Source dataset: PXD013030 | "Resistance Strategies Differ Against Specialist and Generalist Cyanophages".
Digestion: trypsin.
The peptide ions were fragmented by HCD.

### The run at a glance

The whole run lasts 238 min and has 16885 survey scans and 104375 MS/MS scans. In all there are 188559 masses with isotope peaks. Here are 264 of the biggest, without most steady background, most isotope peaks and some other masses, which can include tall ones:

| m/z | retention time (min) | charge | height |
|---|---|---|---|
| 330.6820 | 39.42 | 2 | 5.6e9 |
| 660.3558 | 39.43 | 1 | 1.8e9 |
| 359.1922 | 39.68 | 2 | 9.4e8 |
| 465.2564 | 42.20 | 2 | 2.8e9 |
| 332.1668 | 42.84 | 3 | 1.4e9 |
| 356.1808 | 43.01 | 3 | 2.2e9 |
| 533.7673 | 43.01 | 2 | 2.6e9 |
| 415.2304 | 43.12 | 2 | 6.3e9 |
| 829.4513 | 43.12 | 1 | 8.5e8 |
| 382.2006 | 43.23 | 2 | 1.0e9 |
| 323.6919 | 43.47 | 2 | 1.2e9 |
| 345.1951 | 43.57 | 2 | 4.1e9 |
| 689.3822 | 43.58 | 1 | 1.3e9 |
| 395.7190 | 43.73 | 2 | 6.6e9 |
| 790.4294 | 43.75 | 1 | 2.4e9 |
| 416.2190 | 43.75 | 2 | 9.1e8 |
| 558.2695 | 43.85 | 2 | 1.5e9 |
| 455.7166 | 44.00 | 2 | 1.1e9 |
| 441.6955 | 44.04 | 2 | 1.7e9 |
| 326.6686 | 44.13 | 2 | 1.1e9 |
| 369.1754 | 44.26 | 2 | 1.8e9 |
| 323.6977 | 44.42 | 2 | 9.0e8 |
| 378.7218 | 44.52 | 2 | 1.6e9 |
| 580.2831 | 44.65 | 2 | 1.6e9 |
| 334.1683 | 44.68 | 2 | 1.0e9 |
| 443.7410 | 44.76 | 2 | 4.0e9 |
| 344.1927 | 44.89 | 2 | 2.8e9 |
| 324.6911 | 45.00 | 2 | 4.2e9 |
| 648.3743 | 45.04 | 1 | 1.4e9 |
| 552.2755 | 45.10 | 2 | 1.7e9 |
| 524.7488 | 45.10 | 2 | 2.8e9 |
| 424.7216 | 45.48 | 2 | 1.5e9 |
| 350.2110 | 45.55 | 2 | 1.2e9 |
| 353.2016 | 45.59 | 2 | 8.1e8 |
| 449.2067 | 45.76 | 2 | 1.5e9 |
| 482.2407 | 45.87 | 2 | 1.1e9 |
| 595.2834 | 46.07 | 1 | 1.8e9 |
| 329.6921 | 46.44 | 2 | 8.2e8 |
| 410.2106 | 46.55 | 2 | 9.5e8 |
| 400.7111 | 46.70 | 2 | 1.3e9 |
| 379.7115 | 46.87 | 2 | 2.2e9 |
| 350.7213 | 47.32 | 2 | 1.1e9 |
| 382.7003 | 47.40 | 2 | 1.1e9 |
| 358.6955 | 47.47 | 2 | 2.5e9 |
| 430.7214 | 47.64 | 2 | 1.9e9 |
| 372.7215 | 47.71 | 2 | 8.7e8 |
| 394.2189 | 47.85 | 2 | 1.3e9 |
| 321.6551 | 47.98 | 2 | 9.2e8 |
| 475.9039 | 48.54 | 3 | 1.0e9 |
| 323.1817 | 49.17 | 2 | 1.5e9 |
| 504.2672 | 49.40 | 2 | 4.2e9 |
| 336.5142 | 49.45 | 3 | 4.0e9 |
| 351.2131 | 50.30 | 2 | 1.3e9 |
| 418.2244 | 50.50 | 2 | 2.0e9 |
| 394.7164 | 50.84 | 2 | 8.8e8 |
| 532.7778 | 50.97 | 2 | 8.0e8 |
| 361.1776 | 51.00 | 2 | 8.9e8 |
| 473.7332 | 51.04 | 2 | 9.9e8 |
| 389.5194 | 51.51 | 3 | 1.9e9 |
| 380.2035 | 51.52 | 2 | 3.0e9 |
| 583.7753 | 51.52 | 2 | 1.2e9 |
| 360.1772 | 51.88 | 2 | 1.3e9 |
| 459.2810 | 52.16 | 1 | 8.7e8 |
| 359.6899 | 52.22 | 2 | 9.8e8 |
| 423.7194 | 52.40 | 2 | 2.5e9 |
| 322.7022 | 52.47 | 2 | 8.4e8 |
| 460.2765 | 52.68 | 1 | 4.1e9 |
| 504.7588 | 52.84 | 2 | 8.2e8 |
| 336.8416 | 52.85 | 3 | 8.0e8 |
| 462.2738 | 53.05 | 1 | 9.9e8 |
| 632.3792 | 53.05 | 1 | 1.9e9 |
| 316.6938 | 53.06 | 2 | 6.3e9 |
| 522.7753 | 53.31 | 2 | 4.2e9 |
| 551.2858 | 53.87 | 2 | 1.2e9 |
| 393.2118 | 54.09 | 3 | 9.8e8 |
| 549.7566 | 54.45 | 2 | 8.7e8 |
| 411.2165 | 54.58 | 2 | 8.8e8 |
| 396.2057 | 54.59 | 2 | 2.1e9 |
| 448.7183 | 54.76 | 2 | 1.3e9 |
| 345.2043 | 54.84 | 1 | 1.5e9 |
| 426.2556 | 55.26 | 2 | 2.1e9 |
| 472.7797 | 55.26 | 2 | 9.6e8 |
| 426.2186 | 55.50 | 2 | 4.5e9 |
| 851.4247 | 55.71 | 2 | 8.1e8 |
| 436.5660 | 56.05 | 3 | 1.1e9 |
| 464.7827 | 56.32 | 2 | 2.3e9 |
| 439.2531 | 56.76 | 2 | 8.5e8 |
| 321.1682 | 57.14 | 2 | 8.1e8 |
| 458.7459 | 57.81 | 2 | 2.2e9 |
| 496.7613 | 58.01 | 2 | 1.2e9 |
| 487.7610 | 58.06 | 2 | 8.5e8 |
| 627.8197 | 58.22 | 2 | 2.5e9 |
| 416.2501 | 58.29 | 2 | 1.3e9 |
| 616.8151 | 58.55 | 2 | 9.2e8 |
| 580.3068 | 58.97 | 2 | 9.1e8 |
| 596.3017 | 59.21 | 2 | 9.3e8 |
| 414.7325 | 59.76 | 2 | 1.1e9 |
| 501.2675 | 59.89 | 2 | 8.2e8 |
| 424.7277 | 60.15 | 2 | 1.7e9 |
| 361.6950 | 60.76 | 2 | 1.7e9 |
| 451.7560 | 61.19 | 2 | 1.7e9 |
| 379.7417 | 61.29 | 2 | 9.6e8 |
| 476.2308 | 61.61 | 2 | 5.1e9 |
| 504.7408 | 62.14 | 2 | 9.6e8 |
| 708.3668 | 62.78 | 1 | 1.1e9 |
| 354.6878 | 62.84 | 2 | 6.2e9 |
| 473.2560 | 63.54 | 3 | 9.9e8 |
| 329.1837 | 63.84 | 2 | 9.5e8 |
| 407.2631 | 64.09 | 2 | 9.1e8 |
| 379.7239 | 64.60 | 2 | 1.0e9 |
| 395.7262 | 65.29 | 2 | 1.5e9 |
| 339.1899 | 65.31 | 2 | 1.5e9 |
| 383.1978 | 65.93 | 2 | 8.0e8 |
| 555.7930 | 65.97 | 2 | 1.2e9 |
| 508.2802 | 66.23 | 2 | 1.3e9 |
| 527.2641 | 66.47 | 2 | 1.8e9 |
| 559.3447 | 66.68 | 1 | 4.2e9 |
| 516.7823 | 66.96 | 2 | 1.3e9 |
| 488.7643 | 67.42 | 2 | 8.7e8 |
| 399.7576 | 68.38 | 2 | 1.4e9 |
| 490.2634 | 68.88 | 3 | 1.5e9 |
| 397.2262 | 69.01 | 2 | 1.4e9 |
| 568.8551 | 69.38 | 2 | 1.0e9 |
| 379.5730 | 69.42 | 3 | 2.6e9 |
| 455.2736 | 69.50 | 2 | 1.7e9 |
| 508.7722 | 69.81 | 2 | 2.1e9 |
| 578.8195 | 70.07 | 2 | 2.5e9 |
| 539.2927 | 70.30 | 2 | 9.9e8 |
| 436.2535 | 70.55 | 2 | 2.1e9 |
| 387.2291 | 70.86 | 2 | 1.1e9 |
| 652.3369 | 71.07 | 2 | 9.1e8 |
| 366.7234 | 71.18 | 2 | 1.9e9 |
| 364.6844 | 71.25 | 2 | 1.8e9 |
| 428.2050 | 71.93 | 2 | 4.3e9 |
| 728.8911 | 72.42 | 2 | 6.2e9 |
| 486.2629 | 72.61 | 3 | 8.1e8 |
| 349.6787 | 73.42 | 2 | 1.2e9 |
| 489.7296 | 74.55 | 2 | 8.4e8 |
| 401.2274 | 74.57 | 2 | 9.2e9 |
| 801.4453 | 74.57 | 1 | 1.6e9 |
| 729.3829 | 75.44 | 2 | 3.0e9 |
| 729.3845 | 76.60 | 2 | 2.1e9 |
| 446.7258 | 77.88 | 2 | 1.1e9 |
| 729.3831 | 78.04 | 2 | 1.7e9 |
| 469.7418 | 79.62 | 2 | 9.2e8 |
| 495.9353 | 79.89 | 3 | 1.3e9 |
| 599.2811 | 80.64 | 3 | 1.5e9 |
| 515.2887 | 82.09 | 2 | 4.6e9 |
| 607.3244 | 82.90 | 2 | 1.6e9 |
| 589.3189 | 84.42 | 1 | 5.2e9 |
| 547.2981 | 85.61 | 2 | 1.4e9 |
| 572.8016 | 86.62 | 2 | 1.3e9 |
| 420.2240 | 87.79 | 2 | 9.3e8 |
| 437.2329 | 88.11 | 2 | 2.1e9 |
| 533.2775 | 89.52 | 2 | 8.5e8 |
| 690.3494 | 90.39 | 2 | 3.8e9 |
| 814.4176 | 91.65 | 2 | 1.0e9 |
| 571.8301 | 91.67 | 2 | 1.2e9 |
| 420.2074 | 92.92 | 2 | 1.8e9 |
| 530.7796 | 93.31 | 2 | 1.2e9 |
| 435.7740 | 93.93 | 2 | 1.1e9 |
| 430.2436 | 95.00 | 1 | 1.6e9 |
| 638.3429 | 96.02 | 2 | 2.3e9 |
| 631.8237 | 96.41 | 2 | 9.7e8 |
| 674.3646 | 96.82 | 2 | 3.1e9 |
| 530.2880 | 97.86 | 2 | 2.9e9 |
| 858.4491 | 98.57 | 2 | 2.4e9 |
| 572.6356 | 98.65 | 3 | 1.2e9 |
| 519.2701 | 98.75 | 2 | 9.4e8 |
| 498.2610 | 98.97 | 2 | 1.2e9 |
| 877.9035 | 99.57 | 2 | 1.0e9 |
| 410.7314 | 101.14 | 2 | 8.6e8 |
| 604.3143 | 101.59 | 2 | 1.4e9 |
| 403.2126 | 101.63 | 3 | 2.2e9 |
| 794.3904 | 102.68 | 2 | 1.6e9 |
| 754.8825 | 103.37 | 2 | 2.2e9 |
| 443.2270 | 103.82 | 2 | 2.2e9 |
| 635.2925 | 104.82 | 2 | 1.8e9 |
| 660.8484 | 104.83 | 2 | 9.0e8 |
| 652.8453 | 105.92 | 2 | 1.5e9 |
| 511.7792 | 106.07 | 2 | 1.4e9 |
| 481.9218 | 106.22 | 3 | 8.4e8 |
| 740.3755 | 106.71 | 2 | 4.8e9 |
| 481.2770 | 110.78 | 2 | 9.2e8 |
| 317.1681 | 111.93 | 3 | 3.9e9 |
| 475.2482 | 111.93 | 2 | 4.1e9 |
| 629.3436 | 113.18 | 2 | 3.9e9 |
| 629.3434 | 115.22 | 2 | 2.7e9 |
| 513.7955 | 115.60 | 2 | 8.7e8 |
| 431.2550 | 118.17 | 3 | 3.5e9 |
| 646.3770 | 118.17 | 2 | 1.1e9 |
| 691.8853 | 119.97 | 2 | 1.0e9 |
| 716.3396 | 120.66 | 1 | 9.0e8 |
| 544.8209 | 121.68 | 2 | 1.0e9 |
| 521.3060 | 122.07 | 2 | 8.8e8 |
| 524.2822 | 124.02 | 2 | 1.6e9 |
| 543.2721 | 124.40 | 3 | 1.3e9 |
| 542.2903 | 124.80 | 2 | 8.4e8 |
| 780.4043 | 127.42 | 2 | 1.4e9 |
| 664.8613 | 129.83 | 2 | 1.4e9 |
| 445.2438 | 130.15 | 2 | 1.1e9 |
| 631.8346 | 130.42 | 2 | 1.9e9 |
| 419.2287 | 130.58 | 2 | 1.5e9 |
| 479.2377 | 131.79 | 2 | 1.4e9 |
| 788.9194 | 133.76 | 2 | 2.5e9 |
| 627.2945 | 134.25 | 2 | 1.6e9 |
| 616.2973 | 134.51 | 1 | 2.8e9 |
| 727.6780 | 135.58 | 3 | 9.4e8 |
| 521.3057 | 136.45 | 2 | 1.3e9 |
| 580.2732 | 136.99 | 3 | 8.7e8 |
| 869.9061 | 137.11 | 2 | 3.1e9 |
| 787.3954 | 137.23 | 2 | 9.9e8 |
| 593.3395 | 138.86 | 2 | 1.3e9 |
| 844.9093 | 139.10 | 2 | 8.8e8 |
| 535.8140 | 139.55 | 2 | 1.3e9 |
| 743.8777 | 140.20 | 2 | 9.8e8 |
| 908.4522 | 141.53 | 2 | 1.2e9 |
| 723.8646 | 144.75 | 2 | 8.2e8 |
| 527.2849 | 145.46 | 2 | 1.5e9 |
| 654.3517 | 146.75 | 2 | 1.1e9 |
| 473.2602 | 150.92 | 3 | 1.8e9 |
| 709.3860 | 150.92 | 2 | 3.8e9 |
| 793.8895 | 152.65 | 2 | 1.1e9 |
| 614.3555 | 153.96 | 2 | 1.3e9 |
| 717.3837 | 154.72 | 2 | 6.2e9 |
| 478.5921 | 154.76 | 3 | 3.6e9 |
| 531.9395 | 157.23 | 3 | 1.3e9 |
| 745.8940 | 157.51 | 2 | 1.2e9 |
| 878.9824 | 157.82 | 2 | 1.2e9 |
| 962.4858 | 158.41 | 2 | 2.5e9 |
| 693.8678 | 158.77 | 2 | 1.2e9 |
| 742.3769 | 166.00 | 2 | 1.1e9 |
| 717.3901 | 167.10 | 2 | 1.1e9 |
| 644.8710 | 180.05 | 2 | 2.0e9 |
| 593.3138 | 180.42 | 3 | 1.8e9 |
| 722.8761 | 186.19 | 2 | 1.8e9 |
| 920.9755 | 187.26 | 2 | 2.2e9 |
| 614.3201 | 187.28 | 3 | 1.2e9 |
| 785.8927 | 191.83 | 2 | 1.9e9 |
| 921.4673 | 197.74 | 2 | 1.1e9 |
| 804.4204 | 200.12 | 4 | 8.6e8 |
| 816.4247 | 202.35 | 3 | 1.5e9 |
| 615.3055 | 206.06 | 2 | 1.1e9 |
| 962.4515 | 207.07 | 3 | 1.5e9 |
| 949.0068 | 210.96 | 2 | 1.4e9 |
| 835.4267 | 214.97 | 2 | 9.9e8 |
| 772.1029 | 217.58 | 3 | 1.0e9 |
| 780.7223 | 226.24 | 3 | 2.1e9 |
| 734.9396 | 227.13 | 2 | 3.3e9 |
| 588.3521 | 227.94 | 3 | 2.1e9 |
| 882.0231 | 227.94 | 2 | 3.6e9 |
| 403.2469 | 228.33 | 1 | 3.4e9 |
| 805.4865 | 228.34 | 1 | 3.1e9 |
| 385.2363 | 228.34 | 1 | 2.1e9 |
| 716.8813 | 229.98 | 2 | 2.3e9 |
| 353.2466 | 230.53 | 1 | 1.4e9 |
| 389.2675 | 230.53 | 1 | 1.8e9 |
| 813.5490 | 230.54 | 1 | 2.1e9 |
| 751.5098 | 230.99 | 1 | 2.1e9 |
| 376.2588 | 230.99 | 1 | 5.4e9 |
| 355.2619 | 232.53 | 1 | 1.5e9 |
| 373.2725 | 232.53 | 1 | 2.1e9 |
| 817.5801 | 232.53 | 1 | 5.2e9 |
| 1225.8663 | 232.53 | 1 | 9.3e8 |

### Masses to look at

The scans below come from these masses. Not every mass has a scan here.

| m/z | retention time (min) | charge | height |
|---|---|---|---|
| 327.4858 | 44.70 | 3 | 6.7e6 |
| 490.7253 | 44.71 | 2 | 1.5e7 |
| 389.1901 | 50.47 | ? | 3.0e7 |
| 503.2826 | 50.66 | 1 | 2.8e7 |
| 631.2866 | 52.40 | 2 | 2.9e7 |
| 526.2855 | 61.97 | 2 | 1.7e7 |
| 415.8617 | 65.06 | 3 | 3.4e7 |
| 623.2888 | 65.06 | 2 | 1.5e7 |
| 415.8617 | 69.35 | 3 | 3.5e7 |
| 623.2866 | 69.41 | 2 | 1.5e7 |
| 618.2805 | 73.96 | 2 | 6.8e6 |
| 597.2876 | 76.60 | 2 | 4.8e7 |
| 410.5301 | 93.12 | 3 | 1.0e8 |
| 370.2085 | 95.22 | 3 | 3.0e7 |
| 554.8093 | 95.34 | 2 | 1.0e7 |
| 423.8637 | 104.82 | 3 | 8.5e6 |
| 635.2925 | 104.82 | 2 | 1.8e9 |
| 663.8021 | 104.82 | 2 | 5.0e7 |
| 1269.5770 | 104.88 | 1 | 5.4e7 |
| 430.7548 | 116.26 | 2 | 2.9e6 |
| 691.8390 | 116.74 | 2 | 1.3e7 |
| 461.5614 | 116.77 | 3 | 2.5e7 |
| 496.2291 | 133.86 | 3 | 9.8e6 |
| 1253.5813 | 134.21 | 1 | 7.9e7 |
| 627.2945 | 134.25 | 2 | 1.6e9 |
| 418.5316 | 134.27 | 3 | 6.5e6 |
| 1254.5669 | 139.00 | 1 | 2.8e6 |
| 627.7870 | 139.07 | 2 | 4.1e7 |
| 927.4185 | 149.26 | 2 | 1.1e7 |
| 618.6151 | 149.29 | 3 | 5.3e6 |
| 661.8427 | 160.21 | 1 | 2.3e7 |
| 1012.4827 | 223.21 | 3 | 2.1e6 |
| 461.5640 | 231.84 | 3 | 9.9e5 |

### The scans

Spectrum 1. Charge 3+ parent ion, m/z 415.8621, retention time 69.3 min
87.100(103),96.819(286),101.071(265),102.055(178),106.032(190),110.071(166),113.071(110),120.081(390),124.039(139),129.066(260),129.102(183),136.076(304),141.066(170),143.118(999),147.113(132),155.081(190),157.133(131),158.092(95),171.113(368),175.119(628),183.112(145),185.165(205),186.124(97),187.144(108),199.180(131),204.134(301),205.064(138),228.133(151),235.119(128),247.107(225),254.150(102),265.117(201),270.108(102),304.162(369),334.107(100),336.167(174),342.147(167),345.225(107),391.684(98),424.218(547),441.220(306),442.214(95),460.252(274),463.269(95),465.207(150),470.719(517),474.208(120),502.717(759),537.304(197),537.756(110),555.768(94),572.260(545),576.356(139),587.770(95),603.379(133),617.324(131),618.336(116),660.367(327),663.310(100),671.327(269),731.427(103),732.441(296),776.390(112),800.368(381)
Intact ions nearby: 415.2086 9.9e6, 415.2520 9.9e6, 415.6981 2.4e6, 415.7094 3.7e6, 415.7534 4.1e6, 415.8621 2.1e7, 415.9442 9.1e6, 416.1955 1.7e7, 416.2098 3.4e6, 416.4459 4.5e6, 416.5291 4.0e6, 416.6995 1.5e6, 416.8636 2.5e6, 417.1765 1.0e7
Explained peaks:
101.071  a2
102.055  E immonium
110.071  H immonium
129.066  b2
158.092  y1-NH3
175.119  y1
228.133  int(GLG)
304.162  y2
334.107  int(GM(ox)E)
336.167  y5²⁺
391.684  y6-H2O²⁺
441.220  y3
465.207  y7-H2O²⁺
470.719  y8-CH4SO²⁺
474.208  y7²⁺
502.717  y8²⁺
555.768  y10-CH4SO²⁺
572.260  y4
587.770  y10²⁺
671.327  y5
800.368  y6
Call: AGLGM(ox)EVMHER
P(correct): 99%
Alternative assignments: -

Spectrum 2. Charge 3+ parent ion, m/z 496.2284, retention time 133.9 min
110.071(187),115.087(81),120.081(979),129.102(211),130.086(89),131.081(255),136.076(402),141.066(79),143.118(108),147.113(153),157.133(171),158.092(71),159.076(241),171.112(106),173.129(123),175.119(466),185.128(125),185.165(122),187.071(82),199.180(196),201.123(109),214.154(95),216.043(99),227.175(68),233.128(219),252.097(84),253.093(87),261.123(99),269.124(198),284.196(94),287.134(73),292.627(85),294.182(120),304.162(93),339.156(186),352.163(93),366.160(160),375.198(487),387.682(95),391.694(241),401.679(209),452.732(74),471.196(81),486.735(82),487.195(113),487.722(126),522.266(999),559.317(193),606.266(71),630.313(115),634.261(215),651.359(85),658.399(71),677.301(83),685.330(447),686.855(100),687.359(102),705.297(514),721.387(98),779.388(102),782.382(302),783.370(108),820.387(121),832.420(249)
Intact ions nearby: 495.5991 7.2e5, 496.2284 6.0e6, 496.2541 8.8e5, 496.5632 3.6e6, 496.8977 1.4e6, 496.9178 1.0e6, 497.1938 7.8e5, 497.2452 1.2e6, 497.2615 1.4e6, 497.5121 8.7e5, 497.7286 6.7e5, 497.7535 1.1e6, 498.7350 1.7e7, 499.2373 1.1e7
Explained peaks:
110.071  H immonium
120.081  F immonium
136.076  Y immonium
158.092  y1-NH3
175.119  y1
233.128  int(PY-CO)
253.093  int(HD)
261.123  int(PY)
287.134  y2-NH3
304.162  y2
375.198  y3
391.694  y6²⁺
401.679  b7²⁺
471.196  int(HDFA)
487.195  b4
522.266  y4
606.266  a5
634.261  b5
677.301  a6
685.330  y5
705.297  b6
782.382  y6
Call: AYHDFAPYFAER
P(correct): 99%
Alternative assignments: -

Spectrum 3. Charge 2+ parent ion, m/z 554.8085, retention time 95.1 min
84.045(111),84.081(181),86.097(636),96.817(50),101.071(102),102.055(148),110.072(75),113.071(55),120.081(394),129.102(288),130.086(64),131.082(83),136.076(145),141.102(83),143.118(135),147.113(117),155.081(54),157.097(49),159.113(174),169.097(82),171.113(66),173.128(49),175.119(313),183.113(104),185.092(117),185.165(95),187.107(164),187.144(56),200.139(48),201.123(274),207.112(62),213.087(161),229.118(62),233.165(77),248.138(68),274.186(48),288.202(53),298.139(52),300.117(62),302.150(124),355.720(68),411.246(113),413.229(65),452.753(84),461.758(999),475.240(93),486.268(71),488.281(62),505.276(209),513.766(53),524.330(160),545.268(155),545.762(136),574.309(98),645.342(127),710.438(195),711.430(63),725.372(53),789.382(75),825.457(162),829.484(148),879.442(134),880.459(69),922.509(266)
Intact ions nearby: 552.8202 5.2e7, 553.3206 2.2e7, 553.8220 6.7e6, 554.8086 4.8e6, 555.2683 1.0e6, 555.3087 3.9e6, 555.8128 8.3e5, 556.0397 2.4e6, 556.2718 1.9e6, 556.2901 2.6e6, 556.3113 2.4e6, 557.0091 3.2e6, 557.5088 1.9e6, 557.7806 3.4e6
Explained peaks:
86.097  L/I immonium
110.072  H immonium
157.097  int(SP-CO)
159.113  a2
169.097  b2-H2O
175.119  y1
185.092  int(SP)
187.107  b2
213.087  int(PD)
274.186  y2
300.117  int(SPD)
355.720  y6²⁺
411.246  y3
413.229  y7²⁺
452.753  y8-H2O²⁺
461.758  y8²⁺
505.276  y9²⁺
524.330  y4
710.438  y6
825.457  y7
922.509  y8
Call: VSPDSVLHVR
P(correct): 99%
Alternative assignments: -

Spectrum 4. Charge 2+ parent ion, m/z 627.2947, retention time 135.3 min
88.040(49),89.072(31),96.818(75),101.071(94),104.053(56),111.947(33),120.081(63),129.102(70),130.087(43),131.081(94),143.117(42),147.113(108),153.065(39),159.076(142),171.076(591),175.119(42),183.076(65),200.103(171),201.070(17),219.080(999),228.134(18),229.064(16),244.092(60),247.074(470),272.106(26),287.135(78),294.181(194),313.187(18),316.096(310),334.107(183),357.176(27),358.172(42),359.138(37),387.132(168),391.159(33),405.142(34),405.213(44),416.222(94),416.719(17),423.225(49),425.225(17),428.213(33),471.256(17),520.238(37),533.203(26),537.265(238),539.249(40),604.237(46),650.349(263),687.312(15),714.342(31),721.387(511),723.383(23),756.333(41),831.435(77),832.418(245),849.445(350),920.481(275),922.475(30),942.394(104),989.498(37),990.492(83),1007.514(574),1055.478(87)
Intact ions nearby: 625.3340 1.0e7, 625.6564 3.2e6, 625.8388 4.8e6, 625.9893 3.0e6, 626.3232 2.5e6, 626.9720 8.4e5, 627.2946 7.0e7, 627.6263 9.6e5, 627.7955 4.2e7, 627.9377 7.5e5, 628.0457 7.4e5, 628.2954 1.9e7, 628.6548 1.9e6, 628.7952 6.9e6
Explained peaks:
88.040  a1
101.071  Q immonium
104.053  M immonium
120.081  F immonium
129.102  y1-H2O
130.087  y1-NH3
131.081  int(SA-CO)
147.113  y1
159.076  int(SA)
200.103  int(AQ)
219.080  a2
228.134  int(LN)
229.064  b2-H2O
244.092  int(NE)
247.074  b2
287.135  int(SAQ)
294.181  y2
313.187  int(QAL)
316.096  b3-H2O
334.107  b3
357.176  int(LNE)
358.172  int(SAQA)
387.132  b4-H2O
391.159  int(NEF)
405.142  b4
405.213  y3-H2O
416.222  y7-H2O²⁺
423.225  y3
425.225  y7²⁺
428.213  int(ALNE)
520.238  y4-NH3
533.203  b5
537.265  y4
604.237  b6
650.349  y5
721.387  y6
831.435  y7-H2O
832.418  y7-NH3
849.445  y7
920.481  y8
942.394  b9-H2O
989.498  y9-H2O
990.492  y9-NH3
1007.514  y9
Call: DMSAQALNEFK
P(correct): 99%
Alternative assignments: -

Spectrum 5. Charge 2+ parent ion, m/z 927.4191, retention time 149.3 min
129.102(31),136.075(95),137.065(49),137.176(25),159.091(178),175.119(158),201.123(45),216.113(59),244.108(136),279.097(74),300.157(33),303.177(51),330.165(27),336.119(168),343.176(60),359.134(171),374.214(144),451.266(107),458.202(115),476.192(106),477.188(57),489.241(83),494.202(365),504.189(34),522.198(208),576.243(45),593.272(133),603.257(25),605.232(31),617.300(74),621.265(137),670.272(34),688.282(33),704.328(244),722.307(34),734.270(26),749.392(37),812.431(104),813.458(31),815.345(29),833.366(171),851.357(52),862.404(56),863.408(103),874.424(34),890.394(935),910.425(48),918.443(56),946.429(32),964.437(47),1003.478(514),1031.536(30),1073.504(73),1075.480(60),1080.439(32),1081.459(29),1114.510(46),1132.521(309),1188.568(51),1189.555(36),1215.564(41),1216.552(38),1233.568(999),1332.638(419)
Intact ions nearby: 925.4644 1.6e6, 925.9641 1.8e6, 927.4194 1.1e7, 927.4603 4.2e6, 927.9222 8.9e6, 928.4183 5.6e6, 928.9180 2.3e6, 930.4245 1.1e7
Explained peaks:
136.075  Y immonium
159.091  W immonium
175.119  y1
201.123  int(VT)
216.113  int(GW-CO)
244.108  int(GW)
279.097  b2
300.157  int(ELG)
303.177  y2
330.165  int(VTE)
336.119  b3
343.176  int(GWV)
359.134  int(DGW)
374.214  y3
458.202  int(DGWV)
489.241  y4
494.202  a4
504.189  b4-H2O
522.198  b4
593.272  a5
603.257  b5-H2O
617.300  y5
621.265  b5
704.328  y6
722.307  b6
833.366  y7
851.357  b7
890.394  y8
946.429  b8-H2O
964.437  b8
1003.478  y9
1114.510  y10-H2O
1132.521  y10
1215.564  y11-H2O
1216.552  y11-NH3
1233.568  y11
1332.638  y12
Call: YDGWVTELGESQDAQR
P(correct): 99%
Alternative assignments: -

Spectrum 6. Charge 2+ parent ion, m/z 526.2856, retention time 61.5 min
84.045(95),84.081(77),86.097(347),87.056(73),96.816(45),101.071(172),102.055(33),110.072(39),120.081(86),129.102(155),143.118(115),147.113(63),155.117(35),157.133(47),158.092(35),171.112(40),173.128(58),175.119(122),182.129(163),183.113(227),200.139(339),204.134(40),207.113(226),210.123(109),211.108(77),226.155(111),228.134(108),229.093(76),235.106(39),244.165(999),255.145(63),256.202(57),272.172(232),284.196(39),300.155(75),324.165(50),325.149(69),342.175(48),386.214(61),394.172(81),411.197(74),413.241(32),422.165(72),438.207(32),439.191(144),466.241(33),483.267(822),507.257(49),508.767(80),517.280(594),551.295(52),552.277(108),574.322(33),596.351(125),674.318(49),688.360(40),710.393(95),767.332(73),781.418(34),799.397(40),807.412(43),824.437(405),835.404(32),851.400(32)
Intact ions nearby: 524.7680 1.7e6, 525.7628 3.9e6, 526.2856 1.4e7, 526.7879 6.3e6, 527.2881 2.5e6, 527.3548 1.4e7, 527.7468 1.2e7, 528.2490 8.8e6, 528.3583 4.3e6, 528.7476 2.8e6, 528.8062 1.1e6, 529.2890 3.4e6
Explained peaks:
84.045  Q-NH3 immonium
86.097  L/I immonium
87.056  N immonium
101.071  a1
158.092  y1-NH3
175.119  y1
200.139  a2
210.123  b2-H2O
211.108  b2-NH3
228.134  b2
229.093  int(NN)
255.145  y2-NH3
272.172  y2
324.165  b3-H2O
325.149  b3-NH3
342.175  b3
386.214  y3
438.207  b4-H2O
439.191  b4-NH3
466.241  y4-NH3
483.267  y4
517.280  p-H2O²⁺
551.295  b5-H2O
552.277  b5-NH3
596.351  y5
710.393  y6
807.412  y7-NH3
824.437  y7
Call: QVNNLPNPR
P(correct): 99%
Alternative assignments: -

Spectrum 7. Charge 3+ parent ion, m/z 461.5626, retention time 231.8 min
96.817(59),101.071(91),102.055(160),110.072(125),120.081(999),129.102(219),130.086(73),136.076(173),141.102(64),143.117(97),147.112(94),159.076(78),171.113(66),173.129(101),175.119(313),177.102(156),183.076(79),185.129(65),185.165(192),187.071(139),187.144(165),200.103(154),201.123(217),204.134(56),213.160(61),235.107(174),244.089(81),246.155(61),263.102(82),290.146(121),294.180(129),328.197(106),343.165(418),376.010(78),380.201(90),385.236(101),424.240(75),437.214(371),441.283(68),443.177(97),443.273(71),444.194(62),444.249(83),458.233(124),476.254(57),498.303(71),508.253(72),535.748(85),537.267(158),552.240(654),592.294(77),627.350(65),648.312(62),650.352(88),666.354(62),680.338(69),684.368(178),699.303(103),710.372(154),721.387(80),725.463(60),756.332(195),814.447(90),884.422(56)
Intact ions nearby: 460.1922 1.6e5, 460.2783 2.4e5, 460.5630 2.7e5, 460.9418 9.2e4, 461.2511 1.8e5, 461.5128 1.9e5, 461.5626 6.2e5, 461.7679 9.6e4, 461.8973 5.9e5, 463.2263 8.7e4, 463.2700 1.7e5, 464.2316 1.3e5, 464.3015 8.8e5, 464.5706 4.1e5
Explained peaks:
101.071  Q immonium
102.055  E immonium
120.081  F immonium
175.119  y1
290.146  y2
328.197  b3
437.214  y3
441.283  b4
498.303  b5
552.240  y4
627.350  b6
666.354  b7-H2O
684.368  b7
699.303  y5
756.332  y6
Call: KAQLGEGFDFDR
P(correct): 99%
Alternative assignments: -

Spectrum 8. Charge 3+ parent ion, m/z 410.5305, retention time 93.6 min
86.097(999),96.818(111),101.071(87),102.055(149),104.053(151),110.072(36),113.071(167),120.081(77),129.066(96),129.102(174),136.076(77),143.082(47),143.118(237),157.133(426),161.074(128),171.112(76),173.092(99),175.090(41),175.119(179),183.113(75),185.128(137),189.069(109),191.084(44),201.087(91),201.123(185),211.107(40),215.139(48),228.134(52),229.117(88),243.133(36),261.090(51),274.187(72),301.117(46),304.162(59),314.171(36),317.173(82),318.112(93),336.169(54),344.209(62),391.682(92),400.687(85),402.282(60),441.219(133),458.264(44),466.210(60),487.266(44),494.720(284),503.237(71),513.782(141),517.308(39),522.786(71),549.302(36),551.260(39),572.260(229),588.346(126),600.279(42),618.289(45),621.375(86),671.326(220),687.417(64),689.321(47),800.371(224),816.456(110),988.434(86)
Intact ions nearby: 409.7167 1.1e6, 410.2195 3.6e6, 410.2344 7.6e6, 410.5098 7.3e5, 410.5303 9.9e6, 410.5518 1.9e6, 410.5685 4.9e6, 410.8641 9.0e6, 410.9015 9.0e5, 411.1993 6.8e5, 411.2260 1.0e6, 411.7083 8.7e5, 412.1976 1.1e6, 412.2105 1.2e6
Relative to scan 1, the neutral mass is about 15.99 Da lighter. Recurring here: scan 1's b2, y1, y2, y3, y4, y5, y5²⁺ and y6. Moved by the same mass, divided by the ion's charge: scan 1's y7²⁺ to 466.210, y8²⁺ to 494.720.
Explained peaks:
86.097  L/I immonium
101.071  a2
102.055  E immonium
104.053  M immonium
110.072  H immonium
129.066  b2
143.118  int(GL-CO)
161.074  int(GM-CO)
171.112  int(GL)
175.119  y1
189.069  int(GM)
201.123  int(EV-CO)
211.107  int(EV-H2O)
228.134  int(GLG)
229.117  int(EV)
261.090  int(ME)
304.162  y2
318.112  int(GME)
336.169  y5²⁺
391.682  y6-H2O²⁺
400.687  y6²⁺
441.219  y3
466.210  y7²⁺
494.720  y8²⁺
551.260  y9²⁺
572.260  y4
671.326  y5
800.371  y6
988.434  y8
Call: AGLGMEVMHER
P(correct): 99%
Alternative assignments: -
Likely co-fragmented peptide: ALEVEVADKVR, 3+, precursor 410.23. Ions: b2 185.128, y2 274.187, b3 314.171, y3 402.282, y4 517.308, y5 588.346, y6 687.417, y7 816.456

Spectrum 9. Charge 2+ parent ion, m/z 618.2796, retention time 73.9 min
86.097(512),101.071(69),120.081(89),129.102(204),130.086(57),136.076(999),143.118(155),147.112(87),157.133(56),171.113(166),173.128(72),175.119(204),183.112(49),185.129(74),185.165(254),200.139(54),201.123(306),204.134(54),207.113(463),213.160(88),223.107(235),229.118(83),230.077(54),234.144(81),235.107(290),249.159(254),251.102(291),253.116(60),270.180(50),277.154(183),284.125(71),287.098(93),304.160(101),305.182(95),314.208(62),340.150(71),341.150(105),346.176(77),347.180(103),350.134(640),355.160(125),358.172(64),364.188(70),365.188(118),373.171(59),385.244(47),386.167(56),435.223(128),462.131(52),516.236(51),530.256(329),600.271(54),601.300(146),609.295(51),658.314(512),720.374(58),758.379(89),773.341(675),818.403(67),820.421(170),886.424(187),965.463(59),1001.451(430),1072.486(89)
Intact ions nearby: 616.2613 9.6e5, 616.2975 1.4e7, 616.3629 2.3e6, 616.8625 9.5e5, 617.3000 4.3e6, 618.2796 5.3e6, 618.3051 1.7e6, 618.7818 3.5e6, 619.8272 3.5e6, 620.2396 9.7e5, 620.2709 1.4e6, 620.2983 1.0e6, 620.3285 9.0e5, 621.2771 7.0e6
Explained peaks:
86.097  L/I immonium
136.076  Y immonium
175.119  y1
201.123  int(DI-CO)
207.113  a2
229.118  int(DI)
235.107  b2
304.160  y2
350.134  b3
355.160  int(GAPE)
530.256  y4
658.314  y6
773.341  y7
886.424  y8
1001.451  y9
1072.486  y10
Call: YADIDGAPEER
P(correct): 99%
Alternative assignments: -

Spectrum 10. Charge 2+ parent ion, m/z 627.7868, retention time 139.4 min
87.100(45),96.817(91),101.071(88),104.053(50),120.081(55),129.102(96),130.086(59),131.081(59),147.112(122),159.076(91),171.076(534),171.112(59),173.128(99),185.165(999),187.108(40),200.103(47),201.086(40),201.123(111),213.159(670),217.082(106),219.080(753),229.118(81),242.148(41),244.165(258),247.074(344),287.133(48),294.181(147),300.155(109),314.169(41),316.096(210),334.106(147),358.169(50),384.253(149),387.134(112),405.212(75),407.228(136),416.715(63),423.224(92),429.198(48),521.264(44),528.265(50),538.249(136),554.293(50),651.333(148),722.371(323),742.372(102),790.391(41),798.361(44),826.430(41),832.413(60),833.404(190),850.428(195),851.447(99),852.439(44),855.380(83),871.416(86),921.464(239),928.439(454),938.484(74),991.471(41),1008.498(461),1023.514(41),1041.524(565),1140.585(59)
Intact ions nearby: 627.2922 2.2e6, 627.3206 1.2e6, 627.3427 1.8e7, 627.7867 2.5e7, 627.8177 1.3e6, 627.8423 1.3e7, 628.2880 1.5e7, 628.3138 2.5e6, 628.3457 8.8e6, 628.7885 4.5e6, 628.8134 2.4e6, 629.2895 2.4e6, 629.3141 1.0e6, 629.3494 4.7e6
Compared with scan 4, this peptide measures about 0.98 Da heavier. Shared peaks include that scan's b2, b3, y1, y2 and y3. Moved by the same mass: scan 4's y4 to 538.249, y5 to 651.333, y6 to 722.371, y7 to 850.428, y8 to 921.464.
Explained peaks:
101.071  Q immonium
104.053  M immonium
120.081  F immonium
129.102  y1-H2O
130.086  y1-NH3
131.081  int(SA-CO)
147.112  y1
159.076  int(SA)
200.103  int(AQ)
201.123  int(LN(deam)-CO)
219.080  a2
229.118  int(LN(deam))
247.074  b2
287.133  int(SAQ)
294.181  y2
300.155  int(ALN(deam))
316.096  b3-H2O
334.106  b3
358.169  int(SAQA)
387.134  b4-H2O
405.212  y3-H2O
416.715  y7-H2O²⁺
423.224  y3
429.198  int(ALN(deam)E)
538.249  y4
651.333  y5
722.371  y6
832.413  y7-H2O
833.404  y7-NH3
850.428  y7
921.464  y8
991.471  y9-NH3
1008.498  y9
Call: DMSAQALN(deam)EFK
P(correct): 99%
Alternative assignments: -

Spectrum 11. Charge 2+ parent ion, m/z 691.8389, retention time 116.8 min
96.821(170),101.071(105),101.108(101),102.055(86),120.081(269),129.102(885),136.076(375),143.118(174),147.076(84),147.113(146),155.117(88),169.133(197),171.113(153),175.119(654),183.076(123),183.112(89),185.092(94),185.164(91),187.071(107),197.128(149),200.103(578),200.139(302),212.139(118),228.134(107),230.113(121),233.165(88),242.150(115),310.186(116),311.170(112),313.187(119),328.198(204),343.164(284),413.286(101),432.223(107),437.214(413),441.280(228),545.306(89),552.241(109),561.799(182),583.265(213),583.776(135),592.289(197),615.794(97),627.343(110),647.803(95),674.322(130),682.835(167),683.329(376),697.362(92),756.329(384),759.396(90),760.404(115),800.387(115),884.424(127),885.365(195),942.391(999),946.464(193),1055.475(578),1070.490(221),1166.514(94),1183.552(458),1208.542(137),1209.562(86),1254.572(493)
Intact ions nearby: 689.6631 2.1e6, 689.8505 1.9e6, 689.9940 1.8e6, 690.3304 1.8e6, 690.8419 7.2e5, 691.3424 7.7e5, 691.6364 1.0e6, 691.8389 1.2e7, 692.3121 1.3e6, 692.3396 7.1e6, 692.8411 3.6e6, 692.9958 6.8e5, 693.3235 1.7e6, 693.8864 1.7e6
Same neutral mass as scan 7, in a different charge state, but 115 min earlier. Shared peaks include scan 7's b3, b4, b6, y1, y3, y4 and y6.
Explained peaks:
101.071  Q immonium
101.108  a1
102.055  E immonium
120.081  F immonium
143.118  int(LG-CO)
171.113  int(LG)
175.119  y1
183.112  b2-NH3
187.071  int(GE)
200.103  int(AQ)
200.139  b2
242.150  int(QL)
310.186  b3-H2O
311.170  b3-NH3
313.187  int(AQL)
328.198  b3
413.286  a4
437.214  y3
441.280  b4
552.241  y4
583.265  y10-H2O²⁺
627.343  b6
682.835  p-H2O²⁺
683.329  p-NH3²⁺
756.329  y6
885.365  y7
942.391  y8
946.464  b9
1055.475  y9
1166.514  y10-NH3
1208.542  b11
1254.572  y11
Call: KAQLGEGFDFDR
P(correct): 99%
Alternative assignments: -

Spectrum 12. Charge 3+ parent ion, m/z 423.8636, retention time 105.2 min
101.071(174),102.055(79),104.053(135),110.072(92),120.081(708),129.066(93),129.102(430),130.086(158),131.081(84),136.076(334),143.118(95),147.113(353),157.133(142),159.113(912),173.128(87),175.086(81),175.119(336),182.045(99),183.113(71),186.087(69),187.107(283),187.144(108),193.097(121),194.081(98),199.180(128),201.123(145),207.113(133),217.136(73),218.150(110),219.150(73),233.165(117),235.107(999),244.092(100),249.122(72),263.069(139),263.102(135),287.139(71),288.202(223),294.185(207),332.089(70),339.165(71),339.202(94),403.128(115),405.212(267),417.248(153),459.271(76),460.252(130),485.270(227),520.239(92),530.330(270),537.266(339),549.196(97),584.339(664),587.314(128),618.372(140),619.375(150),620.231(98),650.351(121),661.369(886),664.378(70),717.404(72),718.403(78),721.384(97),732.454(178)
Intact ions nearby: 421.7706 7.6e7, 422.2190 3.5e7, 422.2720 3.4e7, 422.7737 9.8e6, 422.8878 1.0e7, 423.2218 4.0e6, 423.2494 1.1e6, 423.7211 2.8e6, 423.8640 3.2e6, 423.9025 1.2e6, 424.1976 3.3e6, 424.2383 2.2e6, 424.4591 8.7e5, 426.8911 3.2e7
Compared with scan 4, this peptide measures about 15.99 Da heavier. Recurring here: that scan's y1, y2, y4, y5 and y6. Shifted by that mass: scan 4's b2 to 263.069, b5 to 549.196, b6 to 620.231.
Explained peaks:
101.071  Q immonium
102.055  E immonium
104.053  M immonium
120.081  F immonium
129.102  y1-H2O
130.086  y1-NH3
147.113  y1
263.069  b2
294.185  y2
332.089  b3-H2O
403.128  b4-H2O
405.212  y3-H2O
520.239  y4-NH3
537.266  y4
549.196  b5
620.231  b6
650.351  y5
721.384  y6
Call: DM(ox)SAQALNEFK
P(correct): 99%
Alternative assignments: -

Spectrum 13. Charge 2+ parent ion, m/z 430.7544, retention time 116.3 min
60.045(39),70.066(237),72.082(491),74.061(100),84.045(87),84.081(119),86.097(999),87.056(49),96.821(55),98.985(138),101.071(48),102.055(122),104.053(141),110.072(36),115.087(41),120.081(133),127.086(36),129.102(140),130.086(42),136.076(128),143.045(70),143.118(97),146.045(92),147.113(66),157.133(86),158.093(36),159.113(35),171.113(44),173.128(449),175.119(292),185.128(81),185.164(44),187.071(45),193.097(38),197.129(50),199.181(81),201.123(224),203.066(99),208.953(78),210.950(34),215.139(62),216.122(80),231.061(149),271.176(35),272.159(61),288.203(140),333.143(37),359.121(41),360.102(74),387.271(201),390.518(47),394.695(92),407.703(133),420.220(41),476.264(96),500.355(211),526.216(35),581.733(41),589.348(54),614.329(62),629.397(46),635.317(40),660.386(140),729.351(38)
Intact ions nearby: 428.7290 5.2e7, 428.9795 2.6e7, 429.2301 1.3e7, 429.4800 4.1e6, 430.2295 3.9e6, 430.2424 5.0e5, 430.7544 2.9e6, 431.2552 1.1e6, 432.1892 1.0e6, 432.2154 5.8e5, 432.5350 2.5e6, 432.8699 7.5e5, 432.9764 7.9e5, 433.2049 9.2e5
Explained peaks:
60.045  a1
72.082  V immonium
86.097  L/I immonium
104.053  M immonium
143.118  int(AV-CO)
157.133  int(LA-CO)
158.093  y1-NH3
171.113  int(AV)
173.128  a2
175.119  y1
185.128  int(LA)
201.123  b2
272.159  b3
476.264  y4
589.348  y5
660.386  y6
Call: SLALAVMR
P(correct): 98%
Alternative assignments: -

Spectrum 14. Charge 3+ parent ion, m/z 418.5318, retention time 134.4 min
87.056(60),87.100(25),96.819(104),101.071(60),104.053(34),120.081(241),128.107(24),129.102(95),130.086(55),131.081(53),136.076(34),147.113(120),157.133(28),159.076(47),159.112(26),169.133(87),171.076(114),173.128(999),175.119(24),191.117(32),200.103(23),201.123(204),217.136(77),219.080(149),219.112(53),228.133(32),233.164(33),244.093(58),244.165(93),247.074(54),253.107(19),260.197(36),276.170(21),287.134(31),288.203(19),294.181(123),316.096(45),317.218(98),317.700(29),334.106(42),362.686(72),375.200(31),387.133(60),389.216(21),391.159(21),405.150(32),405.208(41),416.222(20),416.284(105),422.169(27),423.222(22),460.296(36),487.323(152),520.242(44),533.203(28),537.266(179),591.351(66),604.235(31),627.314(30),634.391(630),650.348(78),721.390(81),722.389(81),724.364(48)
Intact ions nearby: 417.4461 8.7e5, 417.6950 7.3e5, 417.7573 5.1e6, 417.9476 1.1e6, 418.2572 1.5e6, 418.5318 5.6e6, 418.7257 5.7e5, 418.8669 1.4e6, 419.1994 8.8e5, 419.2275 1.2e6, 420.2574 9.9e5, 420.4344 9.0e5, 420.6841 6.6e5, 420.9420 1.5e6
Same neutral mass as scan 4, in a different charge state. Recurring here: that scan's b5, b6, y1, y2, y3, y4, y5 and y6.
Explained peaks:
87.056  N immonium
101.071  Q immonium
104.053  M immonium
120.081  F immonium
129.102  y1-H2O
130.086  y1-NH3
147.113  y1
219.080  a2
247.074  b2
276.170  y2-H2O
287.134  int(SAQ)
294.181  y2
316.096  b3-H2O
334.106  b3
387.133  b4-H2O
391.159  int(NEF)
405.208  y3-H2O
416.222  y7-H2O²⁺
423.222  y3
520.242  y4-NH3
533.203  b5
537.266  y4
604.235  b6
650.348  y5
721.390  y6
Call: DMSAQALNEFK
P(correct): 99%
Alternative assignments: -

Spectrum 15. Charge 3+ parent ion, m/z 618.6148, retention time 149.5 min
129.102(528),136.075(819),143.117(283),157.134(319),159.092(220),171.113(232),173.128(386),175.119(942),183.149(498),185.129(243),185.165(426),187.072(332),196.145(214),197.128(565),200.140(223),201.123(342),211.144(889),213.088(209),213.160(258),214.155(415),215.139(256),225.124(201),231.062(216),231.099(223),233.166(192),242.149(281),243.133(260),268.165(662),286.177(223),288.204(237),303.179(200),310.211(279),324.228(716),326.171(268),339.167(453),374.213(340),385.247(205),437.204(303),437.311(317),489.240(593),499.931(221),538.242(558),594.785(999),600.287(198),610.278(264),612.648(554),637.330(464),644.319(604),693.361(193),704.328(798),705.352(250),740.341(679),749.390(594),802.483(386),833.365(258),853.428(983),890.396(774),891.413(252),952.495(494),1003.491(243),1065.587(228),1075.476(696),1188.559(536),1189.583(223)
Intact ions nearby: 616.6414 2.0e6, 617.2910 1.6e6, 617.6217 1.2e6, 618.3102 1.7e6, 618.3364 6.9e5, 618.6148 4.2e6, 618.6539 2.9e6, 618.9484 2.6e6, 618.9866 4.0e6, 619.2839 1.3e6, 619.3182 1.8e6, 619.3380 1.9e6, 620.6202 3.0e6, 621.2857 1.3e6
Same neutral mass as scan 5, at another charge and at about the same time. Recurring here: that scan's y1, y2, y3, y4, y6, y7, y8 and y9.
Explained peaks:
136.075  Y immonium
159.092  W immonium
175.119  y1
303.179  y2
374.213  y3
489.240  y4
704.328  y6
833.365  y7
890.396  y8
1003.491  y9
Call: YDGWVTELGESQDAQR
P(correct): 99%
Alternative assignments: -

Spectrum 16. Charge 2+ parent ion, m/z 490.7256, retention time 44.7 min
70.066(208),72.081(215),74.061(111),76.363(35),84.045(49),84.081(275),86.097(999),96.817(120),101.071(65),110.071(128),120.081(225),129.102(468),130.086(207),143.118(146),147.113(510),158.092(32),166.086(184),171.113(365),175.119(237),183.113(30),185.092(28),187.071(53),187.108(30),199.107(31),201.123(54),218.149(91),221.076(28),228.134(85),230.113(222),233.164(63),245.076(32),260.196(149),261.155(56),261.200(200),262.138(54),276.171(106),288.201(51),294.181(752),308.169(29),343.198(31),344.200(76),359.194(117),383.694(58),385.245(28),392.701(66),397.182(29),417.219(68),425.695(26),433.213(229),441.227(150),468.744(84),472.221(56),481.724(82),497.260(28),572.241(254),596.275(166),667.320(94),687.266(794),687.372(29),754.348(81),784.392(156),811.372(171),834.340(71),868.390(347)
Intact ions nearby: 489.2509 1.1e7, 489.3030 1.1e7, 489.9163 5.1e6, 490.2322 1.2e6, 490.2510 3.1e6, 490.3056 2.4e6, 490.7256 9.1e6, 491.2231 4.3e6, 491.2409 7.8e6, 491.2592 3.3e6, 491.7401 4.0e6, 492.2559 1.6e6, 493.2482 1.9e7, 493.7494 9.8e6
Explained peaks:
84.045  E-H2O immonium
84.081  K-NH3 immonium
120.081  F immonium
129.102  y1-H2O
130.086  y1-NH3
147.113  y1
276.171  y2-H2O
294.181  y2
433.213  y7²⁺
481.724  p-H2O²⁺
572.241  b5
687.266  b6
834.340  b7
Call: DNRGEDFK
P(correct): 95%
Alternative assignments: -

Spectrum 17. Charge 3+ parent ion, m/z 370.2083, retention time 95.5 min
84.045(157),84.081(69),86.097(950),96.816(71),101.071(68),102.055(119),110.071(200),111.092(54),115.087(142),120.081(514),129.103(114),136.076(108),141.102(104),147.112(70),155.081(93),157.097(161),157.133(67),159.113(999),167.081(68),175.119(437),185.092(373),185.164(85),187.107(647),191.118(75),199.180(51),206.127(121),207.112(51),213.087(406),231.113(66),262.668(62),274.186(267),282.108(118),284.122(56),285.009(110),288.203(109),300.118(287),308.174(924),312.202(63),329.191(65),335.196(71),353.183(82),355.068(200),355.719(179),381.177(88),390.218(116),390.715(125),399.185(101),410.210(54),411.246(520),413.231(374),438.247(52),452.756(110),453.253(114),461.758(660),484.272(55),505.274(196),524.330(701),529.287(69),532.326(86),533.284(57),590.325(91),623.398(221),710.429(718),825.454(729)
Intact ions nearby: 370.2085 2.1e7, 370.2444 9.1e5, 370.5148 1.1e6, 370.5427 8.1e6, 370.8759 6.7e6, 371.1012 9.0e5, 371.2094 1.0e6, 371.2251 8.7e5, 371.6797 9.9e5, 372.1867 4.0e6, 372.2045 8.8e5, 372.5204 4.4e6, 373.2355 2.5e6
Same neutral mass as scan 3, in a different charge state and at about the same time. The peaks in common include that scan's y3, y4, y6, y6²⁺, y7, y7²⁺, y8²⁺ and y9²⁺.
Explained peaks:
86.097  L/I immonium
110.071  H immonium
157.097  int(SP-CO)
159.113  a2
167.081  int(SP-H2O)
175.119  y1
185.092  int(SP)
187.107  b2
206.127  y3²⁺
213.087  int(PD)
262.668  y4²⁺
274.186  y2
282.108  int(SPD-H2O)
300.118  int(SPD)
308.174  y8³⁺
312.202  y5²⁺
355.719  y6²⁺
381.177  b4-H2O
399.185  b4
411.246  y3
413.231  y7²⁺
452.756  y8-H2O²⁺
461.758  y8²⁺
505.274  y9²⁺
524.330  y4
623.398  y5
710.429  y6
825.454  y7
Call: VSPDSVLHVR
P(correct): 99%
Alternative assignments: -

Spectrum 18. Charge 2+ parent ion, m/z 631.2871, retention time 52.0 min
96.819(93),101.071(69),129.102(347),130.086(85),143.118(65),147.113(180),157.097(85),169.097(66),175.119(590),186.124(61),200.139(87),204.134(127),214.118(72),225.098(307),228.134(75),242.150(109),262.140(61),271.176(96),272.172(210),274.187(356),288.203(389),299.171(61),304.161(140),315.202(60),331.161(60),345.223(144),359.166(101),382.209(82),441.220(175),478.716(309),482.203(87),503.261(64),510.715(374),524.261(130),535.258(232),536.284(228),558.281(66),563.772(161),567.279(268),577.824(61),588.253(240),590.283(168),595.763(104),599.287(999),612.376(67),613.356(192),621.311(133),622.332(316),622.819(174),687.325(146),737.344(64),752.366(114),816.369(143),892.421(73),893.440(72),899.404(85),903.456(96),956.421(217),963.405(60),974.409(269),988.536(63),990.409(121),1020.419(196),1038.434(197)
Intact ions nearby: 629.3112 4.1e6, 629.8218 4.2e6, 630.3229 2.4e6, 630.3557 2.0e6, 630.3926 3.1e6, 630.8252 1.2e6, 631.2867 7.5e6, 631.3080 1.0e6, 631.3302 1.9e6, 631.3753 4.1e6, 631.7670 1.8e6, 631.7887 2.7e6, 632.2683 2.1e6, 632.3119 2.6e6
Compared with scan 1, this peptide measures about 16.00 Da heavier. Recurring here: that scan's y1, y2 and y3. Moved by the same mass, divided by the ion's charge: scan 1's y4 to 588.253, y5 to 687.325, y6 to 816.369, y7²⁺ to 482.203, y8²⁺ to 510.715.
Explained peaks:
101.071  a2
175.119  y1
228.134  int(GLG)
242.150  b3
271.176  a4
299.171  b4
304.161  y2
382.209  b5-CH4SO
441.220  y3
478.716  y8-CH4SO²⁺
482.203  y7²⁺
510.715  y8²⁺
563.772  y10-CH4SO²⁺
588.253  y4
595.763  y10²⁺
599.287  p-CH4SO²⁺
687.325  y5
752.366  y6-CH4SO
816.369  y6
899.404  y7-CH4SO
956.421  y8-CH4SO
963.405  y7
1020.419  y8
Call: AGLGM(ox)EVM(ox)HER
P(correct): 99%
Alternative assignments: -

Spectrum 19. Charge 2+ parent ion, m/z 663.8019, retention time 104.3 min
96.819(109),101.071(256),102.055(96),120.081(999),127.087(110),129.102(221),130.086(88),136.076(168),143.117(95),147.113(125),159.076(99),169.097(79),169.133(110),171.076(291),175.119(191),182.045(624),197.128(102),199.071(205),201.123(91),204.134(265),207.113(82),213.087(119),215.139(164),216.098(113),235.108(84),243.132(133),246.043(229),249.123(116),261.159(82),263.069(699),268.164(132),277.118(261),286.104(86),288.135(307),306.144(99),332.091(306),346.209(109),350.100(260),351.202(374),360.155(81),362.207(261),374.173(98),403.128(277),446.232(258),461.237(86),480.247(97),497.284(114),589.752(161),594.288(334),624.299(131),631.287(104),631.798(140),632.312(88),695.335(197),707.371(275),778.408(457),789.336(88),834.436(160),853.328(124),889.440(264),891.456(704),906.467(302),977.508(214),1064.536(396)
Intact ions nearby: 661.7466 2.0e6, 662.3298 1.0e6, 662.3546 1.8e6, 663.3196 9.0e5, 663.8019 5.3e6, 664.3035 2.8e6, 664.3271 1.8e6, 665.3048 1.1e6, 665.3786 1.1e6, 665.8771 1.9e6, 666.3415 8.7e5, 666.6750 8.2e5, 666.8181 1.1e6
Explained peaks:
101.071  Q immonium
120.081  F immonium
129.102  y1-H2O
130.086  y1-NH3
147.113  y1
199.071  b2-CH4SO
263.069  b2
286.104  b3-CH4SO
332.091  b3-H2O
350.100  b3
403.128  b4-H2O
480.247  y3
594.288  y4
707.371  y5
778.408  y6
889.440  y7-NH3
906.467  y7
977.508  y8
1064.536  y9
Call: DM(ox)SAQALNE(cam)FK
P(correct): 35%
Alternative assignments: -

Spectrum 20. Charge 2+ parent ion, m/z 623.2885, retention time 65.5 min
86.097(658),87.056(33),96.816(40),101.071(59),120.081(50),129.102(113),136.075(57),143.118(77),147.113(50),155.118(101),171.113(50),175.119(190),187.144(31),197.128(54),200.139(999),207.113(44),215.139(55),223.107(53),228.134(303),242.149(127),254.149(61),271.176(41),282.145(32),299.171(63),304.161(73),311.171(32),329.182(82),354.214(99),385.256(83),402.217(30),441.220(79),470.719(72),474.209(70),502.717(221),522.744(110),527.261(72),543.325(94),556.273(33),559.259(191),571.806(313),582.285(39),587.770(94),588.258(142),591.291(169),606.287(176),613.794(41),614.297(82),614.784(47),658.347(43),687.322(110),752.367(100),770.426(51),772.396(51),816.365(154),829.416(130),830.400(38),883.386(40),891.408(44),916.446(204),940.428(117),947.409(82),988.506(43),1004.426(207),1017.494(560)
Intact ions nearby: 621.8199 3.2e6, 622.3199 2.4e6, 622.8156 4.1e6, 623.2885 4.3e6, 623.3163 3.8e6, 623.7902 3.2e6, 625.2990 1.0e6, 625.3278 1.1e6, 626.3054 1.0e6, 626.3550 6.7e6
The same neutral mass as scan 1, in a different charge state, but 4 min earlier. A modification may sit on another residue here, which would move the fragments between the two sites. The peaks in common include scan 1's y1, y2, y3, y7²⁺, y8²⁺ and y10²⁺.
Explained peaks:
86.097  L/I immonium
101.071  a2
175.119  y1
228.134  int(GLG)
242.149  b3
271.176  a4
299.171  b4
304.161  y2
441.220  y3
470.719  y8-CH4SO²⁺
474.209  y7²⁺
502.717  y8²⁺
559.259  b6
587.770  y10²⁺
588.258  y4
591.291  p-CH4SO²⁺
687.322  y5
752.367  y6-CH4SO
816.365  y6
940.428  y8-CH4SO
947.409  y7
1004.426  y8
Call: AGLGMEVM(ox)HER
P(correct): 99%
Alternative assignments: -

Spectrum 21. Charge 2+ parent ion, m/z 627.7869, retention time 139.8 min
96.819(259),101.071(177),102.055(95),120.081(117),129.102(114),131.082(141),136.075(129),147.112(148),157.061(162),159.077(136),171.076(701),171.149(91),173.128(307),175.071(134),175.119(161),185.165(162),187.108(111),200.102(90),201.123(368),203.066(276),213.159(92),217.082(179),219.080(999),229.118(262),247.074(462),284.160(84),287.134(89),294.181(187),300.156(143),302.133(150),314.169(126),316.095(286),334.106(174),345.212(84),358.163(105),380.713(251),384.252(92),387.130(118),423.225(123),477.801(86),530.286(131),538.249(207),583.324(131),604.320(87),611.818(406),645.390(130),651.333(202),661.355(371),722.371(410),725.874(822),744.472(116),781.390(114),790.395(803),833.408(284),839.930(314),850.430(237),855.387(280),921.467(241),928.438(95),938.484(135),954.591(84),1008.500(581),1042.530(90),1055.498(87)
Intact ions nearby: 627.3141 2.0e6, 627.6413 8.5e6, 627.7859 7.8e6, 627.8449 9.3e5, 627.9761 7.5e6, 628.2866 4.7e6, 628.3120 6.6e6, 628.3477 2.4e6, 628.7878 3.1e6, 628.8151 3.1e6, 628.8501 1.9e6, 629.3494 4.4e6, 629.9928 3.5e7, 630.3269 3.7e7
The same precursor as scan 10 and at about the same time. Shared peaks include scan 10's y2, y3, y4, y5, y6, y7, y8 and y9.
Explained peaks:
101.071  Q immonium
102.055  E immonium
120.081  F immonium
129.102  y1-H2O
147.112  y1
219.080  a2
247.074  b2
287.134  int(SAQ)
294.181  y2
300.156  int(ALN(deam))
316.095  b3-H2O
334.106  b3
358.163  int(LN(deam)E)
387.130  b4-H2O
423.225  y3
538.249  y4
651.333  y5
722.371  y6
833.408  y7-NH3
850.430  y7
921.467  y8
1008.500  y9
Call: DMSAQALN(deam)EFK
P(correct): 99%
Alternative assignments: -

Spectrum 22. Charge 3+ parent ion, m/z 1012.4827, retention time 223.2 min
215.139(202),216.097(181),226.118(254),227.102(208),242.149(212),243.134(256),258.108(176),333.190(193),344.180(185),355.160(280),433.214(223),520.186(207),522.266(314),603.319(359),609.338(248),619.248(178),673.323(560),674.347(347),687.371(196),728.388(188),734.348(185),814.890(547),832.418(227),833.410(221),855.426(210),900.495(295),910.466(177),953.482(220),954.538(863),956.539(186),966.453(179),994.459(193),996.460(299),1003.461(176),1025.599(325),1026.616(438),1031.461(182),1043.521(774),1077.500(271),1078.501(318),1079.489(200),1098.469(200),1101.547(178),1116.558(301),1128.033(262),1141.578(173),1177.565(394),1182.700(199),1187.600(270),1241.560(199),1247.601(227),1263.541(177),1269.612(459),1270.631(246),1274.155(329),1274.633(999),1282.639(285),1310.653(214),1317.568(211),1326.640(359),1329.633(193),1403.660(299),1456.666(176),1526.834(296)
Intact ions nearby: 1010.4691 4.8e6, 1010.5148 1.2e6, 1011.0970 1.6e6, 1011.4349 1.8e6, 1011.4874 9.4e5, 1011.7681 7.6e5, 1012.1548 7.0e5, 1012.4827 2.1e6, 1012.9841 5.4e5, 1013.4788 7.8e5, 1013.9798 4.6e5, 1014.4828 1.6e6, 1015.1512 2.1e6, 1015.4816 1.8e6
Explained peaks:
433.214  y4
522.266  y11²⁺
603.319  y6
674.347  y7
832.418  y9
900.495  b9
1043.521  y11
1269.612  y13
1326.640  y14
Call: YGILGDPALFQ(deam)C(cam)LEEGPEPNSAAGLGNSR as its M+2 isotope
P(correct): 55%
Alternative assignments: YGILGDPALFQC(cam)LEEGPEPNSAAGLGNSR as its M+3 isotope, probability 35%

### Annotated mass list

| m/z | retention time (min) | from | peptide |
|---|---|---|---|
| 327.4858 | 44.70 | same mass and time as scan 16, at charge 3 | DNRGEDFK |
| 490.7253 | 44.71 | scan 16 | DNRGEDFK |
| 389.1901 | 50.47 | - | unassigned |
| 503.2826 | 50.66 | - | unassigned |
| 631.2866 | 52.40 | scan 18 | AGLGM(ox)EVM(ox)HER |
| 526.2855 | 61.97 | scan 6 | QVNNLPNPR |
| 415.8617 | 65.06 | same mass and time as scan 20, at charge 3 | AGLGMEVM(ox)HER |
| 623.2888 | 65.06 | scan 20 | AGLGMEVM(ox)HER |
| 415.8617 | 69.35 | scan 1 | AGLGM(ox)EVMHER |
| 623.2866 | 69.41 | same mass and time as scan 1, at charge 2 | AGLGM(ox)EVMHER |
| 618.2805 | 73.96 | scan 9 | YADIDGAPEER |
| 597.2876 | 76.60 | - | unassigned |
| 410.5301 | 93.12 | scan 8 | AGLGMEVMHER |
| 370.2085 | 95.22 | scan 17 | VSPDSVLHVR |
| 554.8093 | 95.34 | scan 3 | VSPDSVLHVR |
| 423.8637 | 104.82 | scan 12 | DM(ox)SAQALNEFK |
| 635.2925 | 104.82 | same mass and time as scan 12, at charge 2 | DM(ox)SAQALNEFK |
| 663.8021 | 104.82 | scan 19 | DM(ox)SAQALNE(cam)FK (only a guess) |
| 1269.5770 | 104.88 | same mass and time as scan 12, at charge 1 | DM(ox)SAQALNEFK |
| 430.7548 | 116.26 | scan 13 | SLALAVMR |
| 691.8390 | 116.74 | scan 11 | KAQLGEGFDFDR |
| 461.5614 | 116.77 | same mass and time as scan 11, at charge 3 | KAQLGEGFDFDR |
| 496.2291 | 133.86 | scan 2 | AYHDFAPYFAER |
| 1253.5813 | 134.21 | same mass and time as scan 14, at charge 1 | DMSAQALNEFK |
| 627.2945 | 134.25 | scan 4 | DMSAQALNEFK |
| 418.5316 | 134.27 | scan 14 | DMSAQALNEFK |
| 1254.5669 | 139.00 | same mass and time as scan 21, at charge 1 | DMSAQALN(deam)EFK |
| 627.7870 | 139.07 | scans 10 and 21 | DMSAQALN(deam)EFK |
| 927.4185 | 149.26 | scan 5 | YDGWVTELGESQDAQR |
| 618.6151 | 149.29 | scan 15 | YDGWVTELGESQDAQR |
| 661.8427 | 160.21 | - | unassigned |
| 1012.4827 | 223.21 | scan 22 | YGILGDPALFQ(deam)C(cam)LEEGPEPNSAAGLGNSR as its M+2 isotope (uncertain) |
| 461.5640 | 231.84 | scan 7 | KAQLGEGFDFDR |